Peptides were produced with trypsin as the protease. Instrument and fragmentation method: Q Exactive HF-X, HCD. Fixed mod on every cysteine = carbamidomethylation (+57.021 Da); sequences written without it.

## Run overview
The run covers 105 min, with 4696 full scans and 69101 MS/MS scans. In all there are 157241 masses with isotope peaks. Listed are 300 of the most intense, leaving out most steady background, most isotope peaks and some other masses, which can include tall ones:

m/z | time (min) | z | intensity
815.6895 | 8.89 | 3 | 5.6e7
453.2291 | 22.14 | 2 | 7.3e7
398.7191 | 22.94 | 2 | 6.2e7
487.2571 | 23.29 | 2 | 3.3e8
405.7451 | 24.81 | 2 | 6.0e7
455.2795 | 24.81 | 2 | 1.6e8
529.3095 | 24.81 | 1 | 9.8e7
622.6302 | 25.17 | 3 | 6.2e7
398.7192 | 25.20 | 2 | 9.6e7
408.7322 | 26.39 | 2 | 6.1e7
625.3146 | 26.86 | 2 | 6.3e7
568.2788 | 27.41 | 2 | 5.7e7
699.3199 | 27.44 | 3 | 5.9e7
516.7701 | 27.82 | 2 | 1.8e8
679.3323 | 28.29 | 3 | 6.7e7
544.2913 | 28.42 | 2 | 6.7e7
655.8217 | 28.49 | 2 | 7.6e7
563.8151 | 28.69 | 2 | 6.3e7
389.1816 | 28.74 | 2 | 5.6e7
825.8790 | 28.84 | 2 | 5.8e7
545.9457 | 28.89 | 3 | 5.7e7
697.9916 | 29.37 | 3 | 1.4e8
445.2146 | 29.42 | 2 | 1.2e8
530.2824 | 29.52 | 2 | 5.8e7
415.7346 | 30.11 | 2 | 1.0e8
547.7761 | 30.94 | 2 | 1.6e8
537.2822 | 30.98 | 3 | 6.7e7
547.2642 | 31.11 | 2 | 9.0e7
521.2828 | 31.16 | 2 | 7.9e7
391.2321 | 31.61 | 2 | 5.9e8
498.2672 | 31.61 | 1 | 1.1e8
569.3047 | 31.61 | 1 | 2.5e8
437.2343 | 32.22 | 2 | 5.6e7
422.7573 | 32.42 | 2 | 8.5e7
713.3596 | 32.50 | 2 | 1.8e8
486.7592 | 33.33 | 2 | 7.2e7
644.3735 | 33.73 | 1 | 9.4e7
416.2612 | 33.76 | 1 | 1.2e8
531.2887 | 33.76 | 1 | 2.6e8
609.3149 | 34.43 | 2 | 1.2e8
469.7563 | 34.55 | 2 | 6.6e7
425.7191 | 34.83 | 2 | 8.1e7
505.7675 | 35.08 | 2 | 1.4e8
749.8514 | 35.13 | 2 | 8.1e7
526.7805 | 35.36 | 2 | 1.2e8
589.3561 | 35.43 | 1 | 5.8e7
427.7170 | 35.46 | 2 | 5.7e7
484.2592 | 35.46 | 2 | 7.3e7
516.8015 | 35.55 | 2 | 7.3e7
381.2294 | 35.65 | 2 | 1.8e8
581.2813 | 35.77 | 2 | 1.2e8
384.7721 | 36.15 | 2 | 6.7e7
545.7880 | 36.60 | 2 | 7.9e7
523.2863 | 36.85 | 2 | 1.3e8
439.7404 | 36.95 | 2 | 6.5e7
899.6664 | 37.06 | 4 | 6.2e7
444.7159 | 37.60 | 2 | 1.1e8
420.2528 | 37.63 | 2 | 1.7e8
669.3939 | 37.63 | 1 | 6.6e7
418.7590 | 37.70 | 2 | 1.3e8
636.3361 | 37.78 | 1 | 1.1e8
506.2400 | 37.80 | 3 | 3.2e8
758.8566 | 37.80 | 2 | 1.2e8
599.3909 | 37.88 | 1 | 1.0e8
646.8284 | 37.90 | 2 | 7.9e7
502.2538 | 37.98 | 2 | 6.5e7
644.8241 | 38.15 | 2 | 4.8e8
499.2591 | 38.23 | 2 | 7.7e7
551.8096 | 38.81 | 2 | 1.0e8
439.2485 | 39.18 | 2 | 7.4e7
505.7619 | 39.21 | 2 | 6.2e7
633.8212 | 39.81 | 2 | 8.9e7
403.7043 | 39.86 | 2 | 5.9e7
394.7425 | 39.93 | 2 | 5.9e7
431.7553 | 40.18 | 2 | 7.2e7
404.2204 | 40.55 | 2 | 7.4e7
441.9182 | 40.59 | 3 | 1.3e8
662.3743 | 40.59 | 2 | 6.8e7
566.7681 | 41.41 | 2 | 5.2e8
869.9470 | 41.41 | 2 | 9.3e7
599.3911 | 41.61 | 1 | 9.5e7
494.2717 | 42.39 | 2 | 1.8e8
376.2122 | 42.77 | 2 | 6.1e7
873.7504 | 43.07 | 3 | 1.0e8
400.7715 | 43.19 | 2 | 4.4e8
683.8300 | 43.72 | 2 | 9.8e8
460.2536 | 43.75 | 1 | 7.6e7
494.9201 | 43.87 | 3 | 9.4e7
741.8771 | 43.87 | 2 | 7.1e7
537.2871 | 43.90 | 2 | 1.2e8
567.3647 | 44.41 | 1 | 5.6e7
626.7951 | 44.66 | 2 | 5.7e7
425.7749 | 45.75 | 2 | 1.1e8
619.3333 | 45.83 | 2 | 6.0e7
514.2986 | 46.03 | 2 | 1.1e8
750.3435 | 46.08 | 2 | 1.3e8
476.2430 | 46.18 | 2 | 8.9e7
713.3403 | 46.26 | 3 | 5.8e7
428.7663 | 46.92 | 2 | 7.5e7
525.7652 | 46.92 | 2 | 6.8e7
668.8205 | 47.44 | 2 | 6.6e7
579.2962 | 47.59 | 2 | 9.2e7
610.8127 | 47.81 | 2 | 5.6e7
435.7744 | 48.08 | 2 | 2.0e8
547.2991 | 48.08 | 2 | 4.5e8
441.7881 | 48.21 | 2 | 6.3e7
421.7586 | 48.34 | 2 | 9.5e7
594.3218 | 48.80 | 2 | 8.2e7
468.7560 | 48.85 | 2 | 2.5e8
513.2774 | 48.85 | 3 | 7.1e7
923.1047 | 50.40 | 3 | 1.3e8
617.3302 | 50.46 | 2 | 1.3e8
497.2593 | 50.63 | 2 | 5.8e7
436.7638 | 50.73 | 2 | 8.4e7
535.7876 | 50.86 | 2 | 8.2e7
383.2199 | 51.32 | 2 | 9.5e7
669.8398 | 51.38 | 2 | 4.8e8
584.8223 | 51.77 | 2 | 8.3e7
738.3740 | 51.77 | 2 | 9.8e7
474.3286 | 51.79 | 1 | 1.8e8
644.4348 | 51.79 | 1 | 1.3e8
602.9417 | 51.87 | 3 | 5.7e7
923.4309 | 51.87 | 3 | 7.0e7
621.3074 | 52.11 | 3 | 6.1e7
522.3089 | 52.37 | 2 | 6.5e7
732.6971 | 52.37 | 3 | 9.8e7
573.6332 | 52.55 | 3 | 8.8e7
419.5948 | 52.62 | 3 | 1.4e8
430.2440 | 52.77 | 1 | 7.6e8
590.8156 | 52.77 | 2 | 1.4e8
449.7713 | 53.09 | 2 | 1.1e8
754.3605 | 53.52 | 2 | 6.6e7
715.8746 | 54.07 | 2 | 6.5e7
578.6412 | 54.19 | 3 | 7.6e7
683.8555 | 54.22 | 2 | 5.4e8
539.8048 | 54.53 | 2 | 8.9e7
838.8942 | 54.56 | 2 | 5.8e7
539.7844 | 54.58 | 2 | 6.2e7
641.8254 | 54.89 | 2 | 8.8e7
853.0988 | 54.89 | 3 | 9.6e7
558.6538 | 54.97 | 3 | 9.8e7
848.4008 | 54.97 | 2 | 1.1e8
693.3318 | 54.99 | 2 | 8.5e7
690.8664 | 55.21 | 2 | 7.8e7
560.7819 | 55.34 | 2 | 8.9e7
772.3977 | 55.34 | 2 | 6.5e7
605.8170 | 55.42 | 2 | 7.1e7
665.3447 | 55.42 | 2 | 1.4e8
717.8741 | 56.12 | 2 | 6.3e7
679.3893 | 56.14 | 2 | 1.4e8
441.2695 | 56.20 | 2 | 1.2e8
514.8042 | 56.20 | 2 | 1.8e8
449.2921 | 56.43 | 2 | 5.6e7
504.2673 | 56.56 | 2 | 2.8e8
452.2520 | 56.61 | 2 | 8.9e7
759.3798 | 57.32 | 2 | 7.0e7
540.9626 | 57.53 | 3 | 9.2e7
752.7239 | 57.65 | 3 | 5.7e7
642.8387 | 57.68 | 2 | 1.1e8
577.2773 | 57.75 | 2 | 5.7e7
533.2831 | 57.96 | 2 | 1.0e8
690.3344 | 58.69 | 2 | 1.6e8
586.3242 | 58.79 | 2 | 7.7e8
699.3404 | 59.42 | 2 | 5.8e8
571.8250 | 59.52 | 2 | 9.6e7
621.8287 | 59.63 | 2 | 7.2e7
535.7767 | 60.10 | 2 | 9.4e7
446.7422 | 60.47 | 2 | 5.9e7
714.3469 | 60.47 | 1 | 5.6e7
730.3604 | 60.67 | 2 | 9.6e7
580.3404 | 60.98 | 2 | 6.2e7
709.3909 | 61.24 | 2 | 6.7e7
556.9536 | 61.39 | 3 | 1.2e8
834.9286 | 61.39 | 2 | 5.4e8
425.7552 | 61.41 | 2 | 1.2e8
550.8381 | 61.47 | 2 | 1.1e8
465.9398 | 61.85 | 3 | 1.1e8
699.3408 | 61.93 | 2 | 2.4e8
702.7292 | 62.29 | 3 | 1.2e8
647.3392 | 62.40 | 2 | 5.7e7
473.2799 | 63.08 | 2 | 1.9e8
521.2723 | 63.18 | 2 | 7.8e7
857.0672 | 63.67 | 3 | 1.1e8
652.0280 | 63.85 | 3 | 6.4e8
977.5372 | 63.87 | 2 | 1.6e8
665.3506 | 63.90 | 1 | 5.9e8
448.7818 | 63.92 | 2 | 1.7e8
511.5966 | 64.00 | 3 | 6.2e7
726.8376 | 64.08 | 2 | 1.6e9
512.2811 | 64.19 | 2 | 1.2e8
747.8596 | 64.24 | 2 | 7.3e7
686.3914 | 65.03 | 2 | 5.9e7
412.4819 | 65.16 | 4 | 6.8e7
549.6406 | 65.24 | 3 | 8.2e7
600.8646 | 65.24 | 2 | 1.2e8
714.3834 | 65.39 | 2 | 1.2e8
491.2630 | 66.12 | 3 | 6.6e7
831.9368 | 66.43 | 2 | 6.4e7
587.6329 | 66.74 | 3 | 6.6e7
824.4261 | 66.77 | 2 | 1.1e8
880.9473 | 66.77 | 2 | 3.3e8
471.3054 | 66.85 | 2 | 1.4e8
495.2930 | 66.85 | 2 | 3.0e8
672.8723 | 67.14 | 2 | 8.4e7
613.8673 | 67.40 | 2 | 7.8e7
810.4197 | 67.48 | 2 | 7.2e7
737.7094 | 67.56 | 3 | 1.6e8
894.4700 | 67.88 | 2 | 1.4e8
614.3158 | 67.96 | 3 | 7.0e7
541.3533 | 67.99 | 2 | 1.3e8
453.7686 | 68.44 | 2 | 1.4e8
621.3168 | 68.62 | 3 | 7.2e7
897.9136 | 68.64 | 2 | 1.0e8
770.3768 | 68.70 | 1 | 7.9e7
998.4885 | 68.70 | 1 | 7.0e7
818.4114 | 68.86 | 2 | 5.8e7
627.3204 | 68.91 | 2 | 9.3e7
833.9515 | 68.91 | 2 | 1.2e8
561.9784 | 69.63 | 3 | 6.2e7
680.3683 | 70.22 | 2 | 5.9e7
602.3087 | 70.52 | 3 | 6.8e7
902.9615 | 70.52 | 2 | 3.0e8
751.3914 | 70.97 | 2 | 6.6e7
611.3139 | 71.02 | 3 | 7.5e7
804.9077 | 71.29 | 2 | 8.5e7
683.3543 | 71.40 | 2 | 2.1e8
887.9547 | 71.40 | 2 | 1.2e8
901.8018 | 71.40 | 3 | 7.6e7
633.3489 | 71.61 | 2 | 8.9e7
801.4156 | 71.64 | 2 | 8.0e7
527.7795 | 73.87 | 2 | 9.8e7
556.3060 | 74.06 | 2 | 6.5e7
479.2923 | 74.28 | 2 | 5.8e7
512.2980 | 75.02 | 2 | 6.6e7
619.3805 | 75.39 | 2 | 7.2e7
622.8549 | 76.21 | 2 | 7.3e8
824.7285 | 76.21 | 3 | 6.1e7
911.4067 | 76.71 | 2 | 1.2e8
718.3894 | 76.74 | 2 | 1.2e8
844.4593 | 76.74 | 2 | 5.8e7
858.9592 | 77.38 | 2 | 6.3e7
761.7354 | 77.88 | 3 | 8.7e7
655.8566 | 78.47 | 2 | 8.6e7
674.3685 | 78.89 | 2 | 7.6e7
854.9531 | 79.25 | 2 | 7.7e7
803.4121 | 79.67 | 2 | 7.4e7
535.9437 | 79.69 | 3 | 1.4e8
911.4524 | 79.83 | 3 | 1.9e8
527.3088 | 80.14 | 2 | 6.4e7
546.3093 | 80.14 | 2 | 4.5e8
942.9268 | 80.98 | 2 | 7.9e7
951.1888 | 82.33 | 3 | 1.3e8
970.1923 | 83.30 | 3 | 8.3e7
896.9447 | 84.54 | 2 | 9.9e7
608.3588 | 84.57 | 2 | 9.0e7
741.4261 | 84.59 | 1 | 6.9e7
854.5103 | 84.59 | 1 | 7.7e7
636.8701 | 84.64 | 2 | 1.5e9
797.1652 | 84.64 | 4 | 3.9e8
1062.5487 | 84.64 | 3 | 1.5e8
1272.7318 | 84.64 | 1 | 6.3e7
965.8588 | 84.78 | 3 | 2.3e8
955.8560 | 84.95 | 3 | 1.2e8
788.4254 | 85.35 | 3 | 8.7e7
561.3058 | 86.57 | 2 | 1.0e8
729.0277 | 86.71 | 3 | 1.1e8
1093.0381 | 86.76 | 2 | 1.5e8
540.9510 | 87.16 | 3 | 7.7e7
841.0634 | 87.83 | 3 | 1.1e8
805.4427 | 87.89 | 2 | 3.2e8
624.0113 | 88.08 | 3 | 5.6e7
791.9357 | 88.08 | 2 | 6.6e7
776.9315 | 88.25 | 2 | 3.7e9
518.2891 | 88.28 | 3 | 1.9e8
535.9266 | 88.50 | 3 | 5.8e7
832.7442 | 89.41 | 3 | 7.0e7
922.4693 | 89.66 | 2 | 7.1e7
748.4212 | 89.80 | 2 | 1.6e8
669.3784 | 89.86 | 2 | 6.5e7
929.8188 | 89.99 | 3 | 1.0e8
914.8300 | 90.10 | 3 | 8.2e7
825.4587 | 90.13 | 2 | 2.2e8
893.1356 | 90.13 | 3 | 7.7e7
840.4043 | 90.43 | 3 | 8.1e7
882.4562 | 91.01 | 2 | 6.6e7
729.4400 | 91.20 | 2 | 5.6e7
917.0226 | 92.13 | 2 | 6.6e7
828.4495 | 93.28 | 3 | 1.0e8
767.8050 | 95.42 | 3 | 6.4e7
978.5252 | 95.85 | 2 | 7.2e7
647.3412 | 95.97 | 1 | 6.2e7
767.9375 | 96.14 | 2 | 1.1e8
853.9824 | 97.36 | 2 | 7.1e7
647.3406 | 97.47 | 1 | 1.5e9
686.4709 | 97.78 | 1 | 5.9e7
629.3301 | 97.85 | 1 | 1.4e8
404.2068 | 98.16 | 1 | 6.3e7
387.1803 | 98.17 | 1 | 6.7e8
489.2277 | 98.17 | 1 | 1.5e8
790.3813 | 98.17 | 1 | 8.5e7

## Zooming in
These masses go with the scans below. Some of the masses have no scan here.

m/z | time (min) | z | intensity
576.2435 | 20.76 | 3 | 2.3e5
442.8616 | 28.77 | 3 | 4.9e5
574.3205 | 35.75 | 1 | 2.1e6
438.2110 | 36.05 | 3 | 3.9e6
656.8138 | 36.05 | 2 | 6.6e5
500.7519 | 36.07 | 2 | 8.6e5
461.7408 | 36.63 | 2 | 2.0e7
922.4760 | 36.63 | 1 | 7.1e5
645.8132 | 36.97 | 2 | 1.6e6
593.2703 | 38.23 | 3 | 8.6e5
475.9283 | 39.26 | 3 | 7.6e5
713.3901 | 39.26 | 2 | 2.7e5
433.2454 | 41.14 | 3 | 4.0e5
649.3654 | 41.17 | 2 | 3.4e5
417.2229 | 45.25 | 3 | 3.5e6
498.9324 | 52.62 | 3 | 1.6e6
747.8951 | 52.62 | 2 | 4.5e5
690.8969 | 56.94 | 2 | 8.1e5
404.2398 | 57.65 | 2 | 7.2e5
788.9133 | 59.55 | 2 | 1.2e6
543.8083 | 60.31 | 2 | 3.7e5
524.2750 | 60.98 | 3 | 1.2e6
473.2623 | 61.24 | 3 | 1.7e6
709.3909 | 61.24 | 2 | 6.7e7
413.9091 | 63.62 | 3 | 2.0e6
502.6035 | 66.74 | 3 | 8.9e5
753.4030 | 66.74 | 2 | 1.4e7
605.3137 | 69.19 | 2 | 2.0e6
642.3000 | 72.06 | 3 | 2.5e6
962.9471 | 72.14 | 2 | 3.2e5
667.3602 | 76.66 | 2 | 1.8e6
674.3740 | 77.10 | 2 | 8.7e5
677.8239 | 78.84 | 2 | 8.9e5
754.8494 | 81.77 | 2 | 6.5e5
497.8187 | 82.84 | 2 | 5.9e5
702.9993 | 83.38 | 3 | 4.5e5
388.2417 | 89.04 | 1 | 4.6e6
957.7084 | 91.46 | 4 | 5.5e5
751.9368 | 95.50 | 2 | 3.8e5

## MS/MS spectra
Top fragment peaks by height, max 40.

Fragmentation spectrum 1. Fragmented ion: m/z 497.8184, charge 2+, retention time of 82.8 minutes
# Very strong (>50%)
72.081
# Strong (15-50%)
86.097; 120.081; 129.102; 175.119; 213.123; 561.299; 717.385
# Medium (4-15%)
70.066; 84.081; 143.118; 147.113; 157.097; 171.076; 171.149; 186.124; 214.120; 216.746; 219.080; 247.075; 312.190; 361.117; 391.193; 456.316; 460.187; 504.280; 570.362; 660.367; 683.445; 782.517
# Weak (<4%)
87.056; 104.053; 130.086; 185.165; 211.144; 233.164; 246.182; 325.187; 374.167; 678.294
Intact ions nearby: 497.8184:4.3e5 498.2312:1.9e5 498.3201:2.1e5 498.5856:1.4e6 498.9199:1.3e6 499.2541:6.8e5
Plausible peptides:
* (+42.01)-AVVLNPLVK 0.99
Fragment ions: 70.07 -> immonium P, 72.08 -> immonium V, 84.08 -> immonium K-NH3, 86.10 -> immonium L/I, 87.06 -> immonium N, 129.10 -> y1-H2O, 130.09 -> y1-NH3, 147.11 -> y1, 211.14 -> int PL, 213.12 -> b2, 246.18 -> y2, 312.19 -> b3, 325.19 -> int LNP, 456.32 -> y4, 570.36 -> y5, 683.45 -> y6, 782.52 -> y7

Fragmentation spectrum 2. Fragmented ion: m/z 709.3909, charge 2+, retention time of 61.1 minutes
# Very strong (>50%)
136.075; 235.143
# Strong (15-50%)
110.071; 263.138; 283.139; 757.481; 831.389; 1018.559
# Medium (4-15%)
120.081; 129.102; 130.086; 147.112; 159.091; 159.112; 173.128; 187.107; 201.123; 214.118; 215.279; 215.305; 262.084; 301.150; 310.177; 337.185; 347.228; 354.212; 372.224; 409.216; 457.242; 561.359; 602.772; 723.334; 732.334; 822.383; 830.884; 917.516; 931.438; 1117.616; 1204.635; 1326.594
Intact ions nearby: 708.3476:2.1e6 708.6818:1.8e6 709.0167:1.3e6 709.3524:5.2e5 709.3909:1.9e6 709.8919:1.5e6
Plausible peptides:
* GGVSVTCPVTITVK 0.99
Fragment ions: 129.10 -> y1-H2O, 130.09 -> y1-NH3, 147.11 -> y1, 214.12 -> b3, 283.14 -> b4-H2O, 301.15 -> b4, 347.23 -> y3, 561.36 -> y5, 757.48 -> y7, 917.52 -> y8, 1018.56 -> y9, 1117.62 -> y10

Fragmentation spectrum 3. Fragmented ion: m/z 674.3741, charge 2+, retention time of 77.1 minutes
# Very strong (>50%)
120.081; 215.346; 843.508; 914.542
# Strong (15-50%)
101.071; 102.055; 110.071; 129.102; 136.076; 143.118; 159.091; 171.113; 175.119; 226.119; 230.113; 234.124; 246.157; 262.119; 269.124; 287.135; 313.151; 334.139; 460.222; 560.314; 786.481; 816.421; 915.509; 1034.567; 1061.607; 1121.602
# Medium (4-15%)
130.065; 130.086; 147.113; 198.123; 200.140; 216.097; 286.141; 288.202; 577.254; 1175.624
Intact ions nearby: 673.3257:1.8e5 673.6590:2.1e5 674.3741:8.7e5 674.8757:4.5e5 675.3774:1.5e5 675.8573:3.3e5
Plausible peptides:
* ATNFAGILSQGLR 0.99
Fragment ions: 101.07 -> immonium Q, 120.08 -> immonium F, 175.12 -> y1, 269.12 -> b3-H2O, 287.14 -> b3, 288.20 -> y2, 560.31 -> y5, 786.48 -> y7, 843.51 -> y8, 914.54 -> y9, 1061.61 -> y10

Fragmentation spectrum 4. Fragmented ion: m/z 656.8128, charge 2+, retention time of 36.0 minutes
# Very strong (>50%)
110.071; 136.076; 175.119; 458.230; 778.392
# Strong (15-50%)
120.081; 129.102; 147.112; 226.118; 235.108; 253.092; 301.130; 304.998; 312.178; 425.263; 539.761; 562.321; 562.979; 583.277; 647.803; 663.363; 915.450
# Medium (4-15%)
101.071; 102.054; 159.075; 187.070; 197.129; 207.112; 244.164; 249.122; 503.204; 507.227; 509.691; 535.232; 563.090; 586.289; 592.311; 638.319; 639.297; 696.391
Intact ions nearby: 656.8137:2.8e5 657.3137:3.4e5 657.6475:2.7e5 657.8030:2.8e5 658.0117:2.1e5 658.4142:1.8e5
Plausible peptides:
* FSYHDTHIHR 0.99
Fragment ions: 110.07 -> immonium H, 120.08 -> immonium F, 136.08 -> immonium Y, 175.12 -> y1, 207.11 -> a2, 235.11 -> b2, 253.09 -> int HD, 301.13 -> int YH, 312.18 -> y2, 425.26 -> y3, 458.23 -> y7(2+), 535.23 -> b4, 539.76 -> y8(2+), 562.32 -> y4, 583.28 -> y9(2+), 647.80 -> p-H2O(2+), 663.36 -> y5, 778.39 -> y6, 915.45 -> y7

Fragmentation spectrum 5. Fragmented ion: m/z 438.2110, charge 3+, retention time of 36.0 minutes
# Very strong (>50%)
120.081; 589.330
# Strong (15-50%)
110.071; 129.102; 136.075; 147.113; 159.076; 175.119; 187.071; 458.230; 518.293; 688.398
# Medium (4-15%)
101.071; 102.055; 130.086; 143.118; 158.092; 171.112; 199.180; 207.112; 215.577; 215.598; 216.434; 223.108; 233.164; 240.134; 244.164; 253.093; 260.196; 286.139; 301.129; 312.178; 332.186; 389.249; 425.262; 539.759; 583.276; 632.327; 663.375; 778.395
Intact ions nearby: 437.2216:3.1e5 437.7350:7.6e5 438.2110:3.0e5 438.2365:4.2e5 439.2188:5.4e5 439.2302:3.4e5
Same neutral mass as scan 4, at another charge and at about the same time. Recurring here: scan 4's y1, y2, y3, y5, y6, y7(2+), y8(2+) and y9(2+).
Plausible peptides:
* FSYHDTHIHR 0.99
Fragment ions: 110.07 -> immonium H, 120.08 -> immonium F, 136.08 -> immonium Y, 158.09 -> y1-NH3, 175.12 -> y1, 207.11 -> a2, 253.09 -> int HD, 301.13 -> int YH, 312.18 -> y2, 332.19 -> y5(2+), 425.26 -> y3, 458.23 -> y7(2+), 539.76 -> y8(2+), 583.28 -> y9(2+), 663.38 -> y5, 778.40 -> y6

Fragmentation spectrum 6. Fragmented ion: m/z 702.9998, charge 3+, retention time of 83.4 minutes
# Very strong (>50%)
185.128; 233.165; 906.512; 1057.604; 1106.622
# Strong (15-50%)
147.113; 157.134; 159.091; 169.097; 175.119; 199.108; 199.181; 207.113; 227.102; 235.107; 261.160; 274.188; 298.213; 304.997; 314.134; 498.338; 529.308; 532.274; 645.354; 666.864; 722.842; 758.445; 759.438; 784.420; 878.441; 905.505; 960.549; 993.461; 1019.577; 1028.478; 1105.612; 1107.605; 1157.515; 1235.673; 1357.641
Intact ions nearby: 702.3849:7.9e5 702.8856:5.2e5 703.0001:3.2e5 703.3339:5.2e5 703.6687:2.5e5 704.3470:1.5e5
Plausible peptides:
* IFSEWSSIEDEMGHALQK 0.90
Fragment ions: 147.11 -> y1, 159.09 -> immonium W, 233.17 -> a2, 261.16 -> b2, 722.84 -> y13(2+), 784.42 -> y7, 1028.48 -> y9, 1157.52 -> y10, 1357.64 -> y12
Probably mixed in: APESLFLLEEVR (2+, m/z 701.88): 169.10 -> b2, 175.12 -> y1, 274.19 -> y2, 532.27 -> y4, 645.35 -> y5, 758.45 -> y6, 905.51 -> y7

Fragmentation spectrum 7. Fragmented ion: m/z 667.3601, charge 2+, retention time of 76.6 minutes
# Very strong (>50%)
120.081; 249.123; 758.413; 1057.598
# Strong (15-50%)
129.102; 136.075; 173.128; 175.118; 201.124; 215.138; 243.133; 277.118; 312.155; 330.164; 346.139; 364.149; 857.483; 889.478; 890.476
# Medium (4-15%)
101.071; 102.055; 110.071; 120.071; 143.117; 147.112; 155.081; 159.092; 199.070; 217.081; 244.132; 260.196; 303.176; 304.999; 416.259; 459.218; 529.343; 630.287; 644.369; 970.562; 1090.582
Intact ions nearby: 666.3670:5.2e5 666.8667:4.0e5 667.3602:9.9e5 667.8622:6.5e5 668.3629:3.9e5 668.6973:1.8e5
Plausible peptides: not identified

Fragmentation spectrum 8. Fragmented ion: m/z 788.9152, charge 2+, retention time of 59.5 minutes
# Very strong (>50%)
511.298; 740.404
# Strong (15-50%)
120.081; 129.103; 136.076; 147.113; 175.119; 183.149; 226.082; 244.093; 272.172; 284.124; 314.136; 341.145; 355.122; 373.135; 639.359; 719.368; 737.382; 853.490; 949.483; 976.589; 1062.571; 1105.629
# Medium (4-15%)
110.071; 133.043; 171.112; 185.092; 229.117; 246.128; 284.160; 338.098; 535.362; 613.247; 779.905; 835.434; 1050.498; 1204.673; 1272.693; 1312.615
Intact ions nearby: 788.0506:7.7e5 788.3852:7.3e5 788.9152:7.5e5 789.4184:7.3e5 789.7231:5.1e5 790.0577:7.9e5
Plausible peptides:
* SDTPILNYQLQQR selected as M+1 0.75
Fragment ions: 136.08 -> immonium Y, 175.12 -> y1, 779.91 -> p-NH3(2+), 835.43 -> y6, 949.48 -> y7, 1062.57 -> y8, 1272.69 -> y10

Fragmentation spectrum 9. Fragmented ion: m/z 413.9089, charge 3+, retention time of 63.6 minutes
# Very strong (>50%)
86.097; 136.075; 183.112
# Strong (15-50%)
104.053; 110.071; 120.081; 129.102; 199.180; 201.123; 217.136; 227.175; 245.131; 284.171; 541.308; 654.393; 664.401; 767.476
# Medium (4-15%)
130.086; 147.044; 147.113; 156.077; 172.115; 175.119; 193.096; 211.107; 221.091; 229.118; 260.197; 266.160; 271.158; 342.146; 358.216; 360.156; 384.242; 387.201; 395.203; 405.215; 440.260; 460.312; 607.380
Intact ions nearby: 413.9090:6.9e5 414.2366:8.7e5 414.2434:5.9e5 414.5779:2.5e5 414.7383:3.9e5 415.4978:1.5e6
Plausible peptides:
* SNGTIIHIKEK 0.65
* SNGTIIIHKEK 0.05
The order of two neighbouring residues is in doubt.
Fragment ions for the first candidate: 86.10 -> immonium L/I, 110.07 -> immonium H, 129.10 -> y1-H2O, 130.09 -> y1-NH3, 147.11 -> y1, 384.24 -> y6(2+), 654.39 -> y5, 767.48 -> y6

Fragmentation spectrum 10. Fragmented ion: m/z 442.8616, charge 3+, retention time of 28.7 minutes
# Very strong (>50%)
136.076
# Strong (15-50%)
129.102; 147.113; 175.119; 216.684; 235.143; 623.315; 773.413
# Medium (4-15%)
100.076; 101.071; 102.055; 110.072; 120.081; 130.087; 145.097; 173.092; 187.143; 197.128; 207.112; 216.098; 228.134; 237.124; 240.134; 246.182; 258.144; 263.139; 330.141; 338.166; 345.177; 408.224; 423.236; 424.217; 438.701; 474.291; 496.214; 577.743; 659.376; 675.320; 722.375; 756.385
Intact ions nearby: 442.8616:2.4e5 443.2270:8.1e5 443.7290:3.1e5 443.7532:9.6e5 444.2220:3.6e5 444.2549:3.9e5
Plausible peptides:
* ATYDSNHDTFR 0.99
Fragment ions: 110.07 -> immonium H, 120.08 -> immonium F, 136.08 -> immonium Y, 145.10 -> a2, 173.09 -> b2, 175.12 -> y1, 338.17 -> y5(2+), 423.24 -> y3, 438.70 -> y7(2+), 496.21 -> y8(2+), 577.74 -> y9(2+), 675.32 -> y5

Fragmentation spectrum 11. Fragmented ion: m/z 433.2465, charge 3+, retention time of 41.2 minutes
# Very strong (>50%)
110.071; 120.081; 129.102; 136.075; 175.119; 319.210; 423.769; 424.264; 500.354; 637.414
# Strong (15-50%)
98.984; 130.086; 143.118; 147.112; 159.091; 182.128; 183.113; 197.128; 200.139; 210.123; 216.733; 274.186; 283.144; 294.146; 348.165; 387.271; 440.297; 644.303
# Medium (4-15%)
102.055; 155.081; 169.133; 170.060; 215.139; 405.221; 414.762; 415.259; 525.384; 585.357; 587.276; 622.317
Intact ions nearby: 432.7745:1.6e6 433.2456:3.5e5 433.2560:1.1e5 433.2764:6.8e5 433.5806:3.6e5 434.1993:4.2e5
Plausible peptides:
* RIVAITGPDAER 0.90
Fragment ions: 102.06 -> immonium E, 175.12 -> y1, 294.15 -> y5(2+), 319.21 -> b6-NH3(2+), 440.30 -> b4, 587.28 -> y5, 644.30 -> y6

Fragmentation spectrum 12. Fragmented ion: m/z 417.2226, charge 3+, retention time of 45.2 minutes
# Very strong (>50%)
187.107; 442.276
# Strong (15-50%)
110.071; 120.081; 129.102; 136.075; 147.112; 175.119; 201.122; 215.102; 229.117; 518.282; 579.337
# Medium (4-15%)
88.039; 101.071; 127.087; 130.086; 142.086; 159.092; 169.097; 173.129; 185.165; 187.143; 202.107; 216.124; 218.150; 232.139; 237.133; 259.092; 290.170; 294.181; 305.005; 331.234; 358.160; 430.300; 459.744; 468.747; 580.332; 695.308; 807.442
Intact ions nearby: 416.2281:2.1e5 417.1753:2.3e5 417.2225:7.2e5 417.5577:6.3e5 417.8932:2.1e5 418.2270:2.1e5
Plausible peptides: no confident match

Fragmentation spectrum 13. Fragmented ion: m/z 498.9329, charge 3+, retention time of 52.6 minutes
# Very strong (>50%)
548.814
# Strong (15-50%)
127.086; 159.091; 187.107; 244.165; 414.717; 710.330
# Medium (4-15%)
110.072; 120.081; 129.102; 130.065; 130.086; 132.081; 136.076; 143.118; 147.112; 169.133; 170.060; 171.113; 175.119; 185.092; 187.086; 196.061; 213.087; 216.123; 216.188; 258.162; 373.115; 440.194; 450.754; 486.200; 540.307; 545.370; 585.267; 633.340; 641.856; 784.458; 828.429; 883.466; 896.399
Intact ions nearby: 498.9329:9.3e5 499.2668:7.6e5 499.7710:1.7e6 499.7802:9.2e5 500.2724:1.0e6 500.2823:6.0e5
Plausible peptides:
* DPWPVSTGNRPLR 0.85
Fragment ions: 159.09 -> immonium W, 175.12 -> y1, 185.09 -> a2, 213.09 -> b2, 450.75 -> y8(2+), 548.81 -> y10(2+), 633.34 -> y11-NH3(2+), 641.86 -> y11(2+), 883.47 -> y8-NH3

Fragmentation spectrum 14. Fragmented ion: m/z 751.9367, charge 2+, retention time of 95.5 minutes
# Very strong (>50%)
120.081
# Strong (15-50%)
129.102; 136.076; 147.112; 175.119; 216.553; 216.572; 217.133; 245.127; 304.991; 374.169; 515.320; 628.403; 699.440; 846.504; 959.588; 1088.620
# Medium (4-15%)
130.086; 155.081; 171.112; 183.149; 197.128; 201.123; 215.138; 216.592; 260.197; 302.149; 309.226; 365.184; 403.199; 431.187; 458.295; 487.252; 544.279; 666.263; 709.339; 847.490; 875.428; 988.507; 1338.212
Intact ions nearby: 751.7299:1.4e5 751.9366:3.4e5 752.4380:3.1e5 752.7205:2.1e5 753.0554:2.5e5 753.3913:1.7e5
Plausible peptides:
* LGPFELFALGPTLK 0.99
Fragment ions: 120.08 -> immonium F, 129.10 -> y1-H2O, 130.09 -> y1-NH3, 147.11 -> y1, 155.08 -> int GP, 171.11 -> b2, 197.13 -> int TL-H2O, 215.14 -> int TL, 217.13 -> int PF-CO, 245.13 -> int PF, 260.20 -> y2, 302.15 -> int GPF, 374.17 -> int PFE, 458.30 -> y4, 487.25 -> int PFEL, 515.32 -> y5, 544.28 -> b5, 628.40 -> y6, 699.44 -> y7, 846.50 -> y8, 959.59 -> y9, 1088.62 -> y10

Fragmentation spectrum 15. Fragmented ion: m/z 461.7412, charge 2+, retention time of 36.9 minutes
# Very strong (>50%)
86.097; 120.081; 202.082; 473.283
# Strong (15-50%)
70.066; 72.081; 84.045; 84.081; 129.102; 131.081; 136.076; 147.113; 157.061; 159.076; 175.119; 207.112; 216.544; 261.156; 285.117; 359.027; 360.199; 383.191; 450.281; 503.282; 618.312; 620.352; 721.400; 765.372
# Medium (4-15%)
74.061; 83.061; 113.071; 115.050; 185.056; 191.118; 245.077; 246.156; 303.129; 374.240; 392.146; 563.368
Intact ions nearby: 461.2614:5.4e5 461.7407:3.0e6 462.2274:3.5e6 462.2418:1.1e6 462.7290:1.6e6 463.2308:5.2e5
Plausible peptides:
* SNTFINAR 0.99
Fragment ions: 74.06 -> immonium T, 86.10 -> immonium L/I, 120.08 -> immonium F, 175.12 -> y1, 185.06 -> b2-NH3, 202.08 -> b2, 246.16 -> y2, 285.12 -> b3-H2O, 303.13 -> b3, 360.20 -> y3, 473.28 -> y4, 620.35 -> y5, 721.40 -> y6

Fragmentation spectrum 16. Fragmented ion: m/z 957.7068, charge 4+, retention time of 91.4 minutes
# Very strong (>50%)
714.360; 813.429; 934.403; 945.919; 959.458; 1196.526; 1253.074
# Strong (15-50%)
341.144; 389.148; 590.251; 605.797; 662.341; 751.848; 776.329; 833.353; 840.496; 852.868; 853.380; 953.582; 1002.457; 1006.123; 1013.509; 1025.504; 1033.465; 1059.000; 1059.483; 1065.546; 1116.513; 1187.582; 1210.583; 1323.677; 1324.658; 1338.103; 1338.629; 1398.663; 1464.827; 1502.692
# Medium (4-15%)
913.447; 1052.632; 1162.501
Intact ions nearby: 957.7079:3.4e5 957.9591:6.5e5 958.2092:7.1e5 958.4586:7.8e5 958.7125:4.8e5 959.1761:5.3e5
Plausible peptides:
* IMRPTDVPDQGLLCDLLWSDPDKEVTGWGENDR 0.99
Fragment ions: 341.14 -> int PDQ, 389.15 -> int LCD, 590.25 -> y5, 605.80 -> b11(2+), 662.34 -> b12(2+), 714.36 -> b6, 751.85 -> y13(2+), 776.33 -> y6, 813.43 -> b7, 833.35 -> y7, 852.87 -> y15(2+), 934.40 -> y8, 945.92 -> y16(2+), 1002.46 -> y17(2+), 1025.50 -> b9, 1033.47 -> y9, 1059.00 -> y18(2+), 1116.51 -> y19(2+), 1162.50 -> y10, 1196.53 -> y20(2+), 1210.58 -> b11, 1253.07 -> y21(2+), 1323.68 -> b12, 1324.66 -> b23-H2O(2+), 1338.10 -> y23(2+), 1502.69 -> y13

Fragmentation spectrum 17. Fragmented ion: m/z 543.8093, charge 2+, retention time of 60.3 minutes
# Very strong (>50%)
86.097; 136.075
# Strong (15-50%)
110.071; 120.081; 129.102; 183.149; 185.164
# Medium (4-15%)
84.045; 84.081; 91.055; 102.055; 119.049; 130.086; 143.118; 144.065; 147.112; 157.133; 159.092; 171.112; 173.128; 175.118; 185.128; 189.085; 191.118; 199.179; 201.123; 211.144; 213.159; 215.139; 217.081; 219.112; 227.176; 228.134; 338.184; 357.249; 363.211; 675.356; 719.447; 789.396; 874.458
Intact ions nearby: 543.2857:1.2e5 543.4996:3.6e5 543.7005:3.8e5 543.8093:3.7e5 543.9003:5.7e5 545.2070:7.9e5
Plausible peptides:
* IVAMALFHGK 0.60
Fragment ions: 84.08 -> immonium K-NH3, 86.10 -> immonium L/I, 110.07 -> immonium H, 120.08 -> immonium F, 129.10 -> y1-H2O, 130.09 -> y1-NH3, 143.12 -> int VA-CO, 147.11 -> y1, 157.13 -> int AL-CO, 171.11 -> int VA, 185.13 -> int AL, 185.16 -> a2, 213.16 -> b2, 874.46 -> y8

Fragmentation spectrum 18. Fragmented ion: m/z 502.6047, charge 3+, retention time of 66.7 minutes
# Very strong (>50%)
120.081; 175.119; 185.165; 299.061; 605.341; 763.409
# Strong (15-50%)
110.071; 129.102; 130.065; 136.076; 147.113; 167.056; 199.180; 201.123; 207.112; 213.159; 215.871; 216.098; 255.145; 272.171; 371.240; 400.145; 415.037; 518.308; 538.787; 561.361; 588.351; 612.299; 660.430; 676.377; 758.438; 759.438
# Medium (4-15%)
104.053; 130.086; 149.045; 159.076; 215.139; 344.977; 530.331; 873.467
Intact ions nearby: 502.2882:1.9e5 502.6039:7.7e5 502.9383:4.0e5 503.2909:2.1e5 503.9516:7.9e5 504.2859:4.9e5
Plausible peptides:
* VLSDNTLSASFVPR 0.99
Fragment ions: 120.08 -> immonium F, 159.08 -> int SA, 175.12 -> y1, 185.17 -> a2, 201.12 -> int LS, 213.16 -> b2, 215.14 -> int TL, 216.10 -> int NT, 255.15 -> y2-NH3, 272.17 -> y2, 371.24 -> y3, 518.31 -> y4, 605.34 -> y5, 612.30 -> b6-H2O, 676.38 -> y6, 763.41 -> y7

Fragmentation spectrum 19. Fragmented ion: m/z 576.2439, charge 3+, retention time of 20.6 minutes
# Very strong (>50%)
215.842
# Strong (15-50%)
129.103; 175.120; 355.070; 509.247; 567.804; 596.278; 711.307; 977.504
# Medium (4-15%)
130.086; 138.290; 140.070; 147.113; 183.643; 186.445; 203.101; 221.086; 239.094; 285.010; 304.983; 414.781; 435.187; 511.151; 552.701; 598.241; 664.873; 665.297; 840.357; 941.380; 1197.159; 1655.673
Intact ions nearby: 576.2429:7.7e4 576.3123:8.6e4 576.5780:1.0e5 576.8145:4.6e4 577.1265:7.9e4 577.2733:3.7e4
Plausible peptides:
* THTEESTTEDSGNYR 0.99
Fragment ions: 175.12 -> y1, 435.19 -> b8-H2O(2+), 509.25 -> y4, 596.28 -> y5, 598.24 -> b5, 711.31 -> y6, 840.36 -> y7, 941.38 -> y8

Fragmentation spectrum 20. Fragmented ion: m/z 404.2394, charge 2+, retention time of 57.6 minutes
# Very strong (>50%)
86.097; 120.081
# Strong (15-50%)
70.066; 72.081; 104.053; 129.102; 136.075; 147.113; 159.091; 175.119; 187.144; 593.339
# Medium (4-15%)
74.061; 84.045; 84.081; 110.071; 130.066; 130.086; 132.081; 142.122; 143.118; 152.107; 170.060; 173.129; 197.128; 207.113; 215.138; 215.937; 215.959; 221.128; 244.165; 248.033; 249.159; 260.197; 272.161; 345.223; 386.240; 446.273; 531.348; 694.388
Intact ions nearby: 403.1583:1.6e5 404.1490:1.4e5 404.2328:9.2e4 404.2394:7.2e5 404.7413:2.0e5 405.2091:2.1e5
Plausible peptides:
* LTFTIGR 0.45
* LTFTLGR 0.45
Leucine and isoleucine cannot be told apart here.
Fragment ions for the first candidate: 74.06 -> immonium T, 86.10 -> immonium L/I, 120.08 -> immonium F, 175.12 -> y1, 187.14 -> a2, 197.13 -> b2-H2O, 215.14 -> b2, 272.16 -> int TIG, 345.22 -> y3, 446.27 -> y4, 593.34 -> y5, 694.39 -> y6

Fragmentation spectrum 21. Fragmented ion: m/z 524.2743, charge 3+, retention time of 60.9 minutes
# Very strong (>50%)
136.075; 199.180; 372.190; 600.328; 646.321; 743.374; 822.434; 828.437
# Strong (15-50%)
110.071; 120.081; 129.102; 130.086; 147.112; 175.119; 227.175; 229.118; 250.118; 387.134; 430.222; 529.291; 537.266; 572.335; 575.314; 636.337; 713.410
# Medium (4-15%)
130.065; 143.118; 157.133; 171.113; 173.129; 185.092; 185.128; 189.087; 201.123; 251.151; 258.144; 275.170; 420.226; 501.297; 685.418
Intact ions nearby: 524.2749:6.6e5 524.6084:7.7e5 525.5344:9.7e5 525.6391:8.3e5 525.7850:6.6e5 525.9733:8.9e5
Plausible peptides:
* RCLVALDPPECLK 0.99
Fragment ions: 129.10 -> y1-H2O, 130.09 -> y1-NH3, 143.12 -> int VA-CO, 147.11 -> y1, 157.13 -> int AL-CO, 171.11 -> int VA, 185.13 -> int AL, 201.12 -> int LD-CO, 229.12 -> int LD, 372.19 -> y6(2+), 387.13 -> int PEC, 420.23 -> y3, 430.22 -> b3, 501.30 -> a4, 529.29 -> b4, 572.34 -> a5, 600.33 -> b5, 646.32 -> y5, 685.42 -> a6, 713.41 -> b6, 743.37 -> y6, 828.44 -> b7

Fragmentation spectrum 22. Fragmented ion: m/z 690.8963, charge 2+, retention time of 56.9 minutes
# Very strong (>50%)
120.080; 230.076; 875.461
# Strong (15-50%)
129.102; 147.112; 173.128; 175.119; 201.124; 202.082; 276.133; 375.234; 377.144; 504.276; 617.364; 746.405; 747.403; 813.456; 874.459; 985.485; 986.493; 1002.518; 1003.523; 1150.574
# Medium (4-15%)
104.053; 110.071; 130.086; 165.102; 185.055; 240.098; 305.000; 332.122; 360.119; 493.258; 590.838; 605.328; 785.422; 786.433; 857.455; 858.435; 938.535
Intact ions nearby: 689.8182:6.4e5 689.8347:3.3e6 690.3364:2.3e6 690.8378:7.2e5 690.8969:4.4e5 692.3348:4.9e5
Plausible peptides:
* SIIEGAHSAAALIK 0.40
Fragment ions: 110.07 -> immonium H, 129.10 -> y1-H2O, 130.09 -> y1-NH3, 147.11 -> y1, 173.13 -> a2, 201.12 -> b2, 590.84 -> y12(2+), 938.54 -> y10

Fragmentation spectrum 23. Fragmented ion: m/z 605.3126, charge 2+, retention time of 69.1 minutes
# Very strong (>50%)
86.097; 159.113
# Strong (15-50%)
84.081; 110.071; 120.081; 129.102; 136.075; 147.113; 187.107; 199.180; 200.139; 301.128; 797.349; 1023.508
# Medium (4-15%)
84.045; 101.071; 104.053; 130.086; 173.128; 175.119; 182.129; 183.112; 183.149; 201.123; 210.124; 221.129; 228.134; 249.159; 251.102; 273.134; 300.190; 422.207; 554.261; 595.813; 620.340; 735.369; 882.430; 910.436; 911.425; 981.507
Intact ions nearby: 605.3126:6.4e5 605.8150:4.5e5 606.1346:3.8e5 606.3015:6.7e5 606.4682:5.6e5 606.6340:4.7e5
Plausible peptides:
* SVLINEFMEK 0.99
Fragment ions: 84.05 -> immonium E-H2O, 84.08 -> immonium K-NH3, 86.10 -> immonium L/I, 104.05 -> immonium M, 120.08 -> immonium F, 129.10 -> y1-H2O, 130.09 -> y1-NH3, 147.11 -> y1, 159.11 -> a2, 187.11 -> b2, 200.14 -> int IN-CO, 228.13 -> int IN, 300.19 -> b3, 554.26 -> y4, 797.35 -> y6, 910.44 -> y7, 1023.51 -> y8

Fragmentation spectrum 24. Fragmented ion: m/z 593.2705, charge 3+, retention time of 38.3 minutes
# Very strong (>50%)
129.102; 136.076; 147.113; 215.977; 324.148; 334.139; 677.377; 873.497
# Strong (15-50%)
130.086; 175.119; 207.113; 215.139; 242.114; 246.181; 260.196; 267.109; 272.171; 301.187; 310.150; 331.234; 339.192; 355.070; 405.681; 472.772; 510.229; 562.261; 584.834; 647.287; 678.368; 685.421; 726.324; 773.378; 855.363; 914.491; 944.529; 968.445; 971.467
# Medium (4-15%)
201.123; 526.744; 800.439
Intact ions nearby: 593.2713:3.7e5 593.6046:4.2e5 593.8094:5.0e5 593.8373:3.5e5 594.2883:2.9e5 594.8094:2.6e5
Plausible peptides: unassigned

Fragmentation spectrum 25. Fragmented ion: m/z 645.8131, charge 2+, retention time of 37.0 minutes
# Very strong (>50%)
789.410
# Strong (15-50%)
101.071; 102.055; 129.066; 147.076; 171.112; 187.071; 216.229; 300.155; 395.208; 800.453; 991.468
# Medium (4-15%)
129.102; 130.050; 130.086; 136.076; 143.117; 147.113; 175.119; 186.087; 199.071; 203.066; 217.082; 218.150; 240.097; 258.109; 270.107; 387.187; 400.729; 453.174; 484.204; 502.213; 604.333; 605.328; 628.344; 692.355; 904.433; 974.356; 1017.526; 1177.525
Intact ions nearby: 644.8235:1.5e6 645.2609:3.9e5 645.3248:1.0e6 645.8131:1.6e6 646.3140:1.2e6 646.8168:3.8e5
Plausible peptides:
* LGESDPSSETLR 0.99
Fragment ions: 102.06 -> immonium E, 143.12 -> a2, 171.11 -> b2, 175.12 -> y1, 187.07 -> int GE, 199.07 -> int ES-H2O, 203.07 -> int SD, 217.08 -> int ES, 300.16 -> b3, 387.19 -> b4, 395.21 -> y7(2+), 484.20 -> b5-H2O, 502.21 -> b5, 605.33 -> y5, 692.36 -> y6, 789.41 -> y7, 904.43 -> y8, 991.47 -> y9, 1177.53 -> y11

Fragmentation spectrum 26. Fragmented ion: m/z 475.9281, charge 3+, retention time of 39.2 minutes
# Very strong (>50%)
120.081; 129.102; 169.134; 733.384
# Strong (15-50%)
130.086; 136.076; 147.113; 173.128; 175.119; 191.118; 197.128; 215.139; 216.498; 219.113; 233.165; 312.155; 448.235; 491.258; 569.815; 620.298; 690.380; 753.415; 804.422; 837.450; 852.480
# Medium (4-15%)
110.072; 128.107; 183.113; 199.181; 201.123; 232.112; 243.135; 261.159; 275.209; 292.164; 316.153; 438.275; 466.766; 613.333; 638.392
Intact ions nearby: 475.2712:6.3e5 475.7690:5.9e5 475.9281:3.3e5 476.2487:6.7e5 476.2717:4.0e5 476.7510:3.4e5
Plausible peptides:
* VTSPLTHNISGTAK 0.90
Fragment ions: 110.07 -> immonium H, 129.10 -> y1-H2O, 130.09 -> y1-NH3, 147.11 -> y1, 173.13 -> a2, 183.11 -> b2-H2O, 201.12 -> b2, 569.82 -> y11(2+), 613.33 -> y12(2+), 690.38 -> y7

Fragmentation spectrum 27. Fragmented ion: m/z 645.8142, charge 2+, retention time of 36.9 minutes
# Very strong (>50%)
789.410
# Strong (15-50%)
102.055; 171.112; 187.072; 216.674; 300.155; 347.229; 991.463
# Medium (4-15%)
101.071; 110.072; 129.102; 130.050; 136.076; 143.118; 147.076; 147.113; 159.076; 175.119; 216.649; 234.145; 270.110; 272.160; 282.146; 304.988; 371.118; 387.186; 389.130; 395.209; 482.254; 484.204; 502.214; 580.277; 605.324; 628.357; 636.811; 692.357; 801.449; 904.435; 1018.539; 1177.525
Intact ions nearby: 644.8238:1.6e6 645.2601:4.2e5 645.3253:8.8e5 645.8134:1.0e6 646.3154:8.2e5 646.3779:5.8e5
Same precursor as scan 25 and at about the same time. Recurring here: that scan's y1, y5, y6, y7, y7(2+), y8, y9 and y11.
Plausible peptides:
* LGESDPSSETLR 0.99
Fragment ions: 102.06 -> immonium E, 143.12 -> a2, 159.08 -> int GE-CO, 171.11 -> b2, 175.12 -> y1, 187.07 -> int GE, 272.16 -> a3, 282.15 -> b3-H2O, 300.16 -> b3, 387.19 -> b4, 389.13 -> int GESD, 395.21 -> y7(2+), 484.20 -> b5-H2O, 502.21 -> b5, 605.32 -> y5, 636.81 -> p-H2O(2+), 692.36 -> y6, 789.41 -> y7, 904.44 -> y8, 991.46 -> y9, 1177.53 -> y11

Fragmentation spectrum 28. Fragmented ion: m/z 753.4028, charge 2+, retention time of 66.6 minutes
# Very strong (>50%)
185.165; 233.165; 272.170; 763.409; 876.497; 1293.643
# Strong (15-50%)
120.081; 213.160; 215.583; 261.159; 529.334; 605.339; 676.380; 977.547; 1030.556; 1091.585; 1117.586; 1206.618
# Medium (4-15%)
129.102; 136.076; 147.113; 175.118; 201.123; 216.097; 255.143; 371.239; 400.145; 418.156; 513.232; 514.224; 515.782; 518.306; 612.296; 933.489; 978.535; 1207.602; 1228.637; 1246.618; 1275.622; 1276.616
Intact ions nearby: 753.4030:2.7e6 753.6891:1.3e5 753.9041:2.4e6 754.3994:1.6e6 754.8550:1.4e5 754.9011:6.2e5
The same neutral mass as scan 18, at another charge and at about the same time. Recurring here: scan 18's b2, y1, y2, y3, y4, y5, y6 and y7.
Plausible peptides:
* VLSDNTLSASFVPR 0.99
Fragment ions: 120.08 -> immonium F, 175.12 -> y1, 185.17 -> a2, 201.12 -> int LS, 213.16 -> b2, 216.10 -> int NT, 255.14 -> y2-NH3, 272.17 -> y2, 371.24 -> y3, 418.16 -> int SDNT, 518.31 -> y4, 605.34 -> y5, 612.30 -> b6-H2O, 676.38 -> y6, 763.41 -> y7, 876.50 -> y8, 977.55 -> y9, 1091.59 -> y10, 1206.62 -> y11, 1275.62 -> y12-H2O, 1276.62 -> y12-NH3, 1293.64 -> y12

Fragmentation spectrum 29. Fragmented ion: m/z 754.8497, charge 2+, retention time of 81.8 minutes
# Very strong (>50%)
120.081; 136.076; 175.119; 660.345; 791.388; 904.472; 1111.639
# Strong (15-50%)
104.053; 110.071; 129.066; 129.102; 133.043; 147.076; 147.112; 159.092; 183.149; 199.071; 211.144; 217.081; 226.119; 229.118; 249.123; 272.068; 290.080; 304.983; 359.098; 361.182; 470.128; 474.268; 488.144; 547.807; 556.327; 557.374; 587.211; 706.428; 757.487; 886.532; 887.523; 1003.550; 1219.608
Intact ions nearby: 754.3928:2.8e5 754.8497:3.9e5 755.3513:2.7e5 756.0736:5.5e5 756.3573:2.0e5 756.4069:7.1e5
Plausible peptides:
* ECSEVLMWIADR 0.99
Fragment ions: 104.05 -> immonium M, 133.04 -> immonium C(cam), 159.09 -> immonium W, 175.12 -> y1, 199.07 -> int SE-H2O, 217.08 -> int SE, 229.12 -> int EV, 272.07 -> b2-H2O, 290.08 -> b2, 359.10 -> b3-H2O, 361.18 -> y3, 474.27 -> y4, 488.14 -> b4-H2O, 587.21 -> b5-H2O, 660.35 -> y5, 791.39 -> y6, 904.47 -> y7, 1003.55 -> y8, 1219.61 -> y10

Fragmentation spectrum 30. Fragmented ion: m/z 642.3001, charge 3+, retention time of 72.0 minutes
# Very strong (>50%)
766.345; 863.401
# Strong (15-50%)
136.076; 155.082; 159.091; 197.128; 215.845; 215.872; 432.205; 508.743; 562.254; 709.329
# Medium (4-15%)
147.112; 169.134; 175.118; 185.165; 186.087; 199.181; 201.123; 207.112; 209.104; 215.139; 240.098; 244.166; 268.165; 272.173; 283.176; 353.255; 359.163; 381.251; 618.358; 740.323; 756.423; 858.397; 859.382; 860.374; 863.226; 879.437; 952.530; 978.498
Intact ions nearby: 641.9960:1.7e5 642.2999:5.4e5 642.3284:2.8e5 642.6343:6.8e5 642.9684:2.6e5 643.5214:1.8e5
Plausible peptides:
* QEDN(+0.98)KFLWPGFGENSR 0.90
Fragment ions: 155.08 -> int PG, 159.09 -> immonium W, 175.12 -> y1, 240.10 -> b2-H2O, 359.16 -> y3-NH3, 432.21 -> y8(2+), 562.25 -> y5, 709.33 -> y6, 766.35 -> y7, 858.40 -> b7-H2O, 859.38 -> b7-NH3, 863.40 -> y8

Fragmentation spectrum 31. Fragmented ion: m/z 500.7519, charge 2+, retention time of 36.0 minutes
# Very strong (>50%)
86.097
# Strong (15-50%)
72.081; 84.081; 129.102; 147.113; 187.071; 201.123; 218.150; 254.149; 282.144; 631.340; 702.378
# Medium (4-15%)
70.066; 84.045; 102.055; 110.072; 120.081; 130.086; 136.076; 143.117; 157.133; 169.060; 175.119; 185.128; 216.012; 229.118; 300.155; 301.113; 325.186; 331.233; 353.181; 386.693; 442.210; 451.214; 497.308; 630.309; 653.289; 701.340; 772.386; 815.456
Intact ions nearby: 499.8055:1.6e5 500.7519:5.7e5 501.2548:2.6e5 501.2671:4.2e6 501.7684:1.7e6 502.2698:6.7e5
Plausible peptides:
* VEAANHFGR 0.99
Fragment ions: 72.08 -> immonium V, 84.05 -> immonium E-H2O, 102.06 -> immonium E, 110.07 -> immonium H, 120.08 -> immonium F, 175.12 -> y1, 201.12 -> a2, 229.12 -> b2, 282.14 -> b3-H2O, 300.16 -> b3, 353.18 -> b4-H2O, 386.69 -> y7(2+), 442.21 -> y8-H2O(2+), 451.21 -> y8(2+), 630.31 -> y5, 701.34 -> y6, 772.39 -> y7

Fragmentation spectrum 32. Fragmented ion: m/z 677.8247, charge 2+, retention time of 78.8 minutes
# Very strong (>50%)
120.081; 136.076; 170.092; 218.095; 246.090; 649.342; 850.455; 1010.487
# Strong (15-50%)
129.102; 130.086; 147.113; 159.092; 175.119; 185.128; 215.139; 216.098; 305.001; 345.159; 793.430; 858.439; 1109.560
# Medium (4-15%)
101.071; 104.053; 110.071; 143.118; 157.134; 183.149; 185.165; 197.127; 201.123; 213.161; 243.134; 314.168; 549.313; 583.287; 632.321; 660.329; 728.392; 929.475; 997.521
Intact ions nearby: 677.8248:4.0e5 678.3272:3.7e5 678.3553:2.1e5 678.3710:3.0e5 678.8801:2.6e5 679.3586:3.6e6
Plausible peptides:
* NMVCGPINFFR 0.99
Fragment ions: 104.05 -> immonium M, 120.08 -> immonium F, 175.12 -> y1, 218.10 -> a2, 246.09 -> b2, 345.16 -> b3, 793.43 -> y6, 850.46 -> y7, 1010.49 -> y8, 1109.56 -> y9

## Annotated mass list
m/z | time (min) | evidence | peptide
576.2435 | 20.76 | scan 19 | THTEESTTEDSGNYR
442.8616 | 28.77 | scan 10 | ATYDSNHDTFR
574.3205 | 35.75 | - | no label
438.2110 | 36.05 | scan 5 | FSYHDTHIHR
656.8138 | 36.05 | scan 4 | FSYHDTHIHR
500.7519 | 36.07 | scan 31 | VEAANHFGR
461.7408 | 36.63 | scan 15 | SNTFINAR
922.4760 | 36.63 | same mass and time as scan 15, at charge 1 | SNTFINAR
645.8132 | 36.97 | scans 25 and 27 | LGESDPSSETLR
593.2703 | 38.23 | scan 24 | no label
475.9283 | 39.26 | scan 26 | VTSPLTHNISGTAK
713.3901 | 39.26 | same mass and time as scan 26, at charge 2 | VTSPLTHNISGTAK
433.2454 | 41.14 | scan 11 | RIVAITGPDAER
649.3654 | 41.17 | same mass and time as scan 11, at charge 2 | RIVAITGPDAER
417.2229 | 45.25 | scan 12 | no label
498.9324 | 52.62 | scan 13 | DPWPVSTGNRPLR
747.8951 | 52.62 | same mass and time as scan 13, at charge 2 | DPWPVSTGNRPLR
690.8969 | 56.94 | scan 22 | SIIEGAHSAAALIK (only a guess)
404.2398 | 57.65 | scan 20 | LTFTIGR (I or L uncertain)
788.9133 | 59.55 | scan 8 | SDTPILNYQLQQR selected as M+1 (uncertain)
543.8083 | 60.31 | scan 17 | IVAMALFHGK (uncertain)
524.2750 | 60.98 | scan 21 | RCLVALDPPECLK
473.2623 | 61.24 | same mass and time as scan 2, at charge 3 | GGVSVTCPVTITVK
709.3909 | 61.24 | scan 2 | GGVSVTCPVTITVK
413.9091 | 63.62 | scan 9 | SNGTIIHIKEK (uncertain)
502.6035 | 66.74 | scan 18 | VLSDNTLSASFVPR
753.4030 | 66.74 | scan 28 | VLSDNTLSASFVPR
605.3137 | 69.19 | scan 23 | SVLINEFMEK
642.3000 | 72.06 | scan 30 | QEDN(+0.98)KFLWPGFGENSR
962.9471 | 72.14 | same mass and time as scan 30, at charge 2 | QEDN(+0.98)KFLWPGFGENSR
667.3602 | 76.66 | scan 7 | no label
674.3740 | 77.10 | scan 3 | ATNFAGILSQGLR
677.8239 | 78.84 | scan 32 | NMVCGPINFFR
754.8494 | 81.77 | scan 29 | ECSEVLMWIADR
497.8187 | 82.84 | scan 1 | (+42.01)-AVVLNPLVK
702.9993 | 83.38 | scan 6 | IFSEWSSIEDEMGHALQK
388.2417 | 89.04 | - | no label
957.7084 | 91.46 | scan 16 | IMRPTDVPDQGLLCDLLWSDPDKEVTGWGENDR
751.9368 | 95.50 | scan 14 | LGPFELFALGPTLK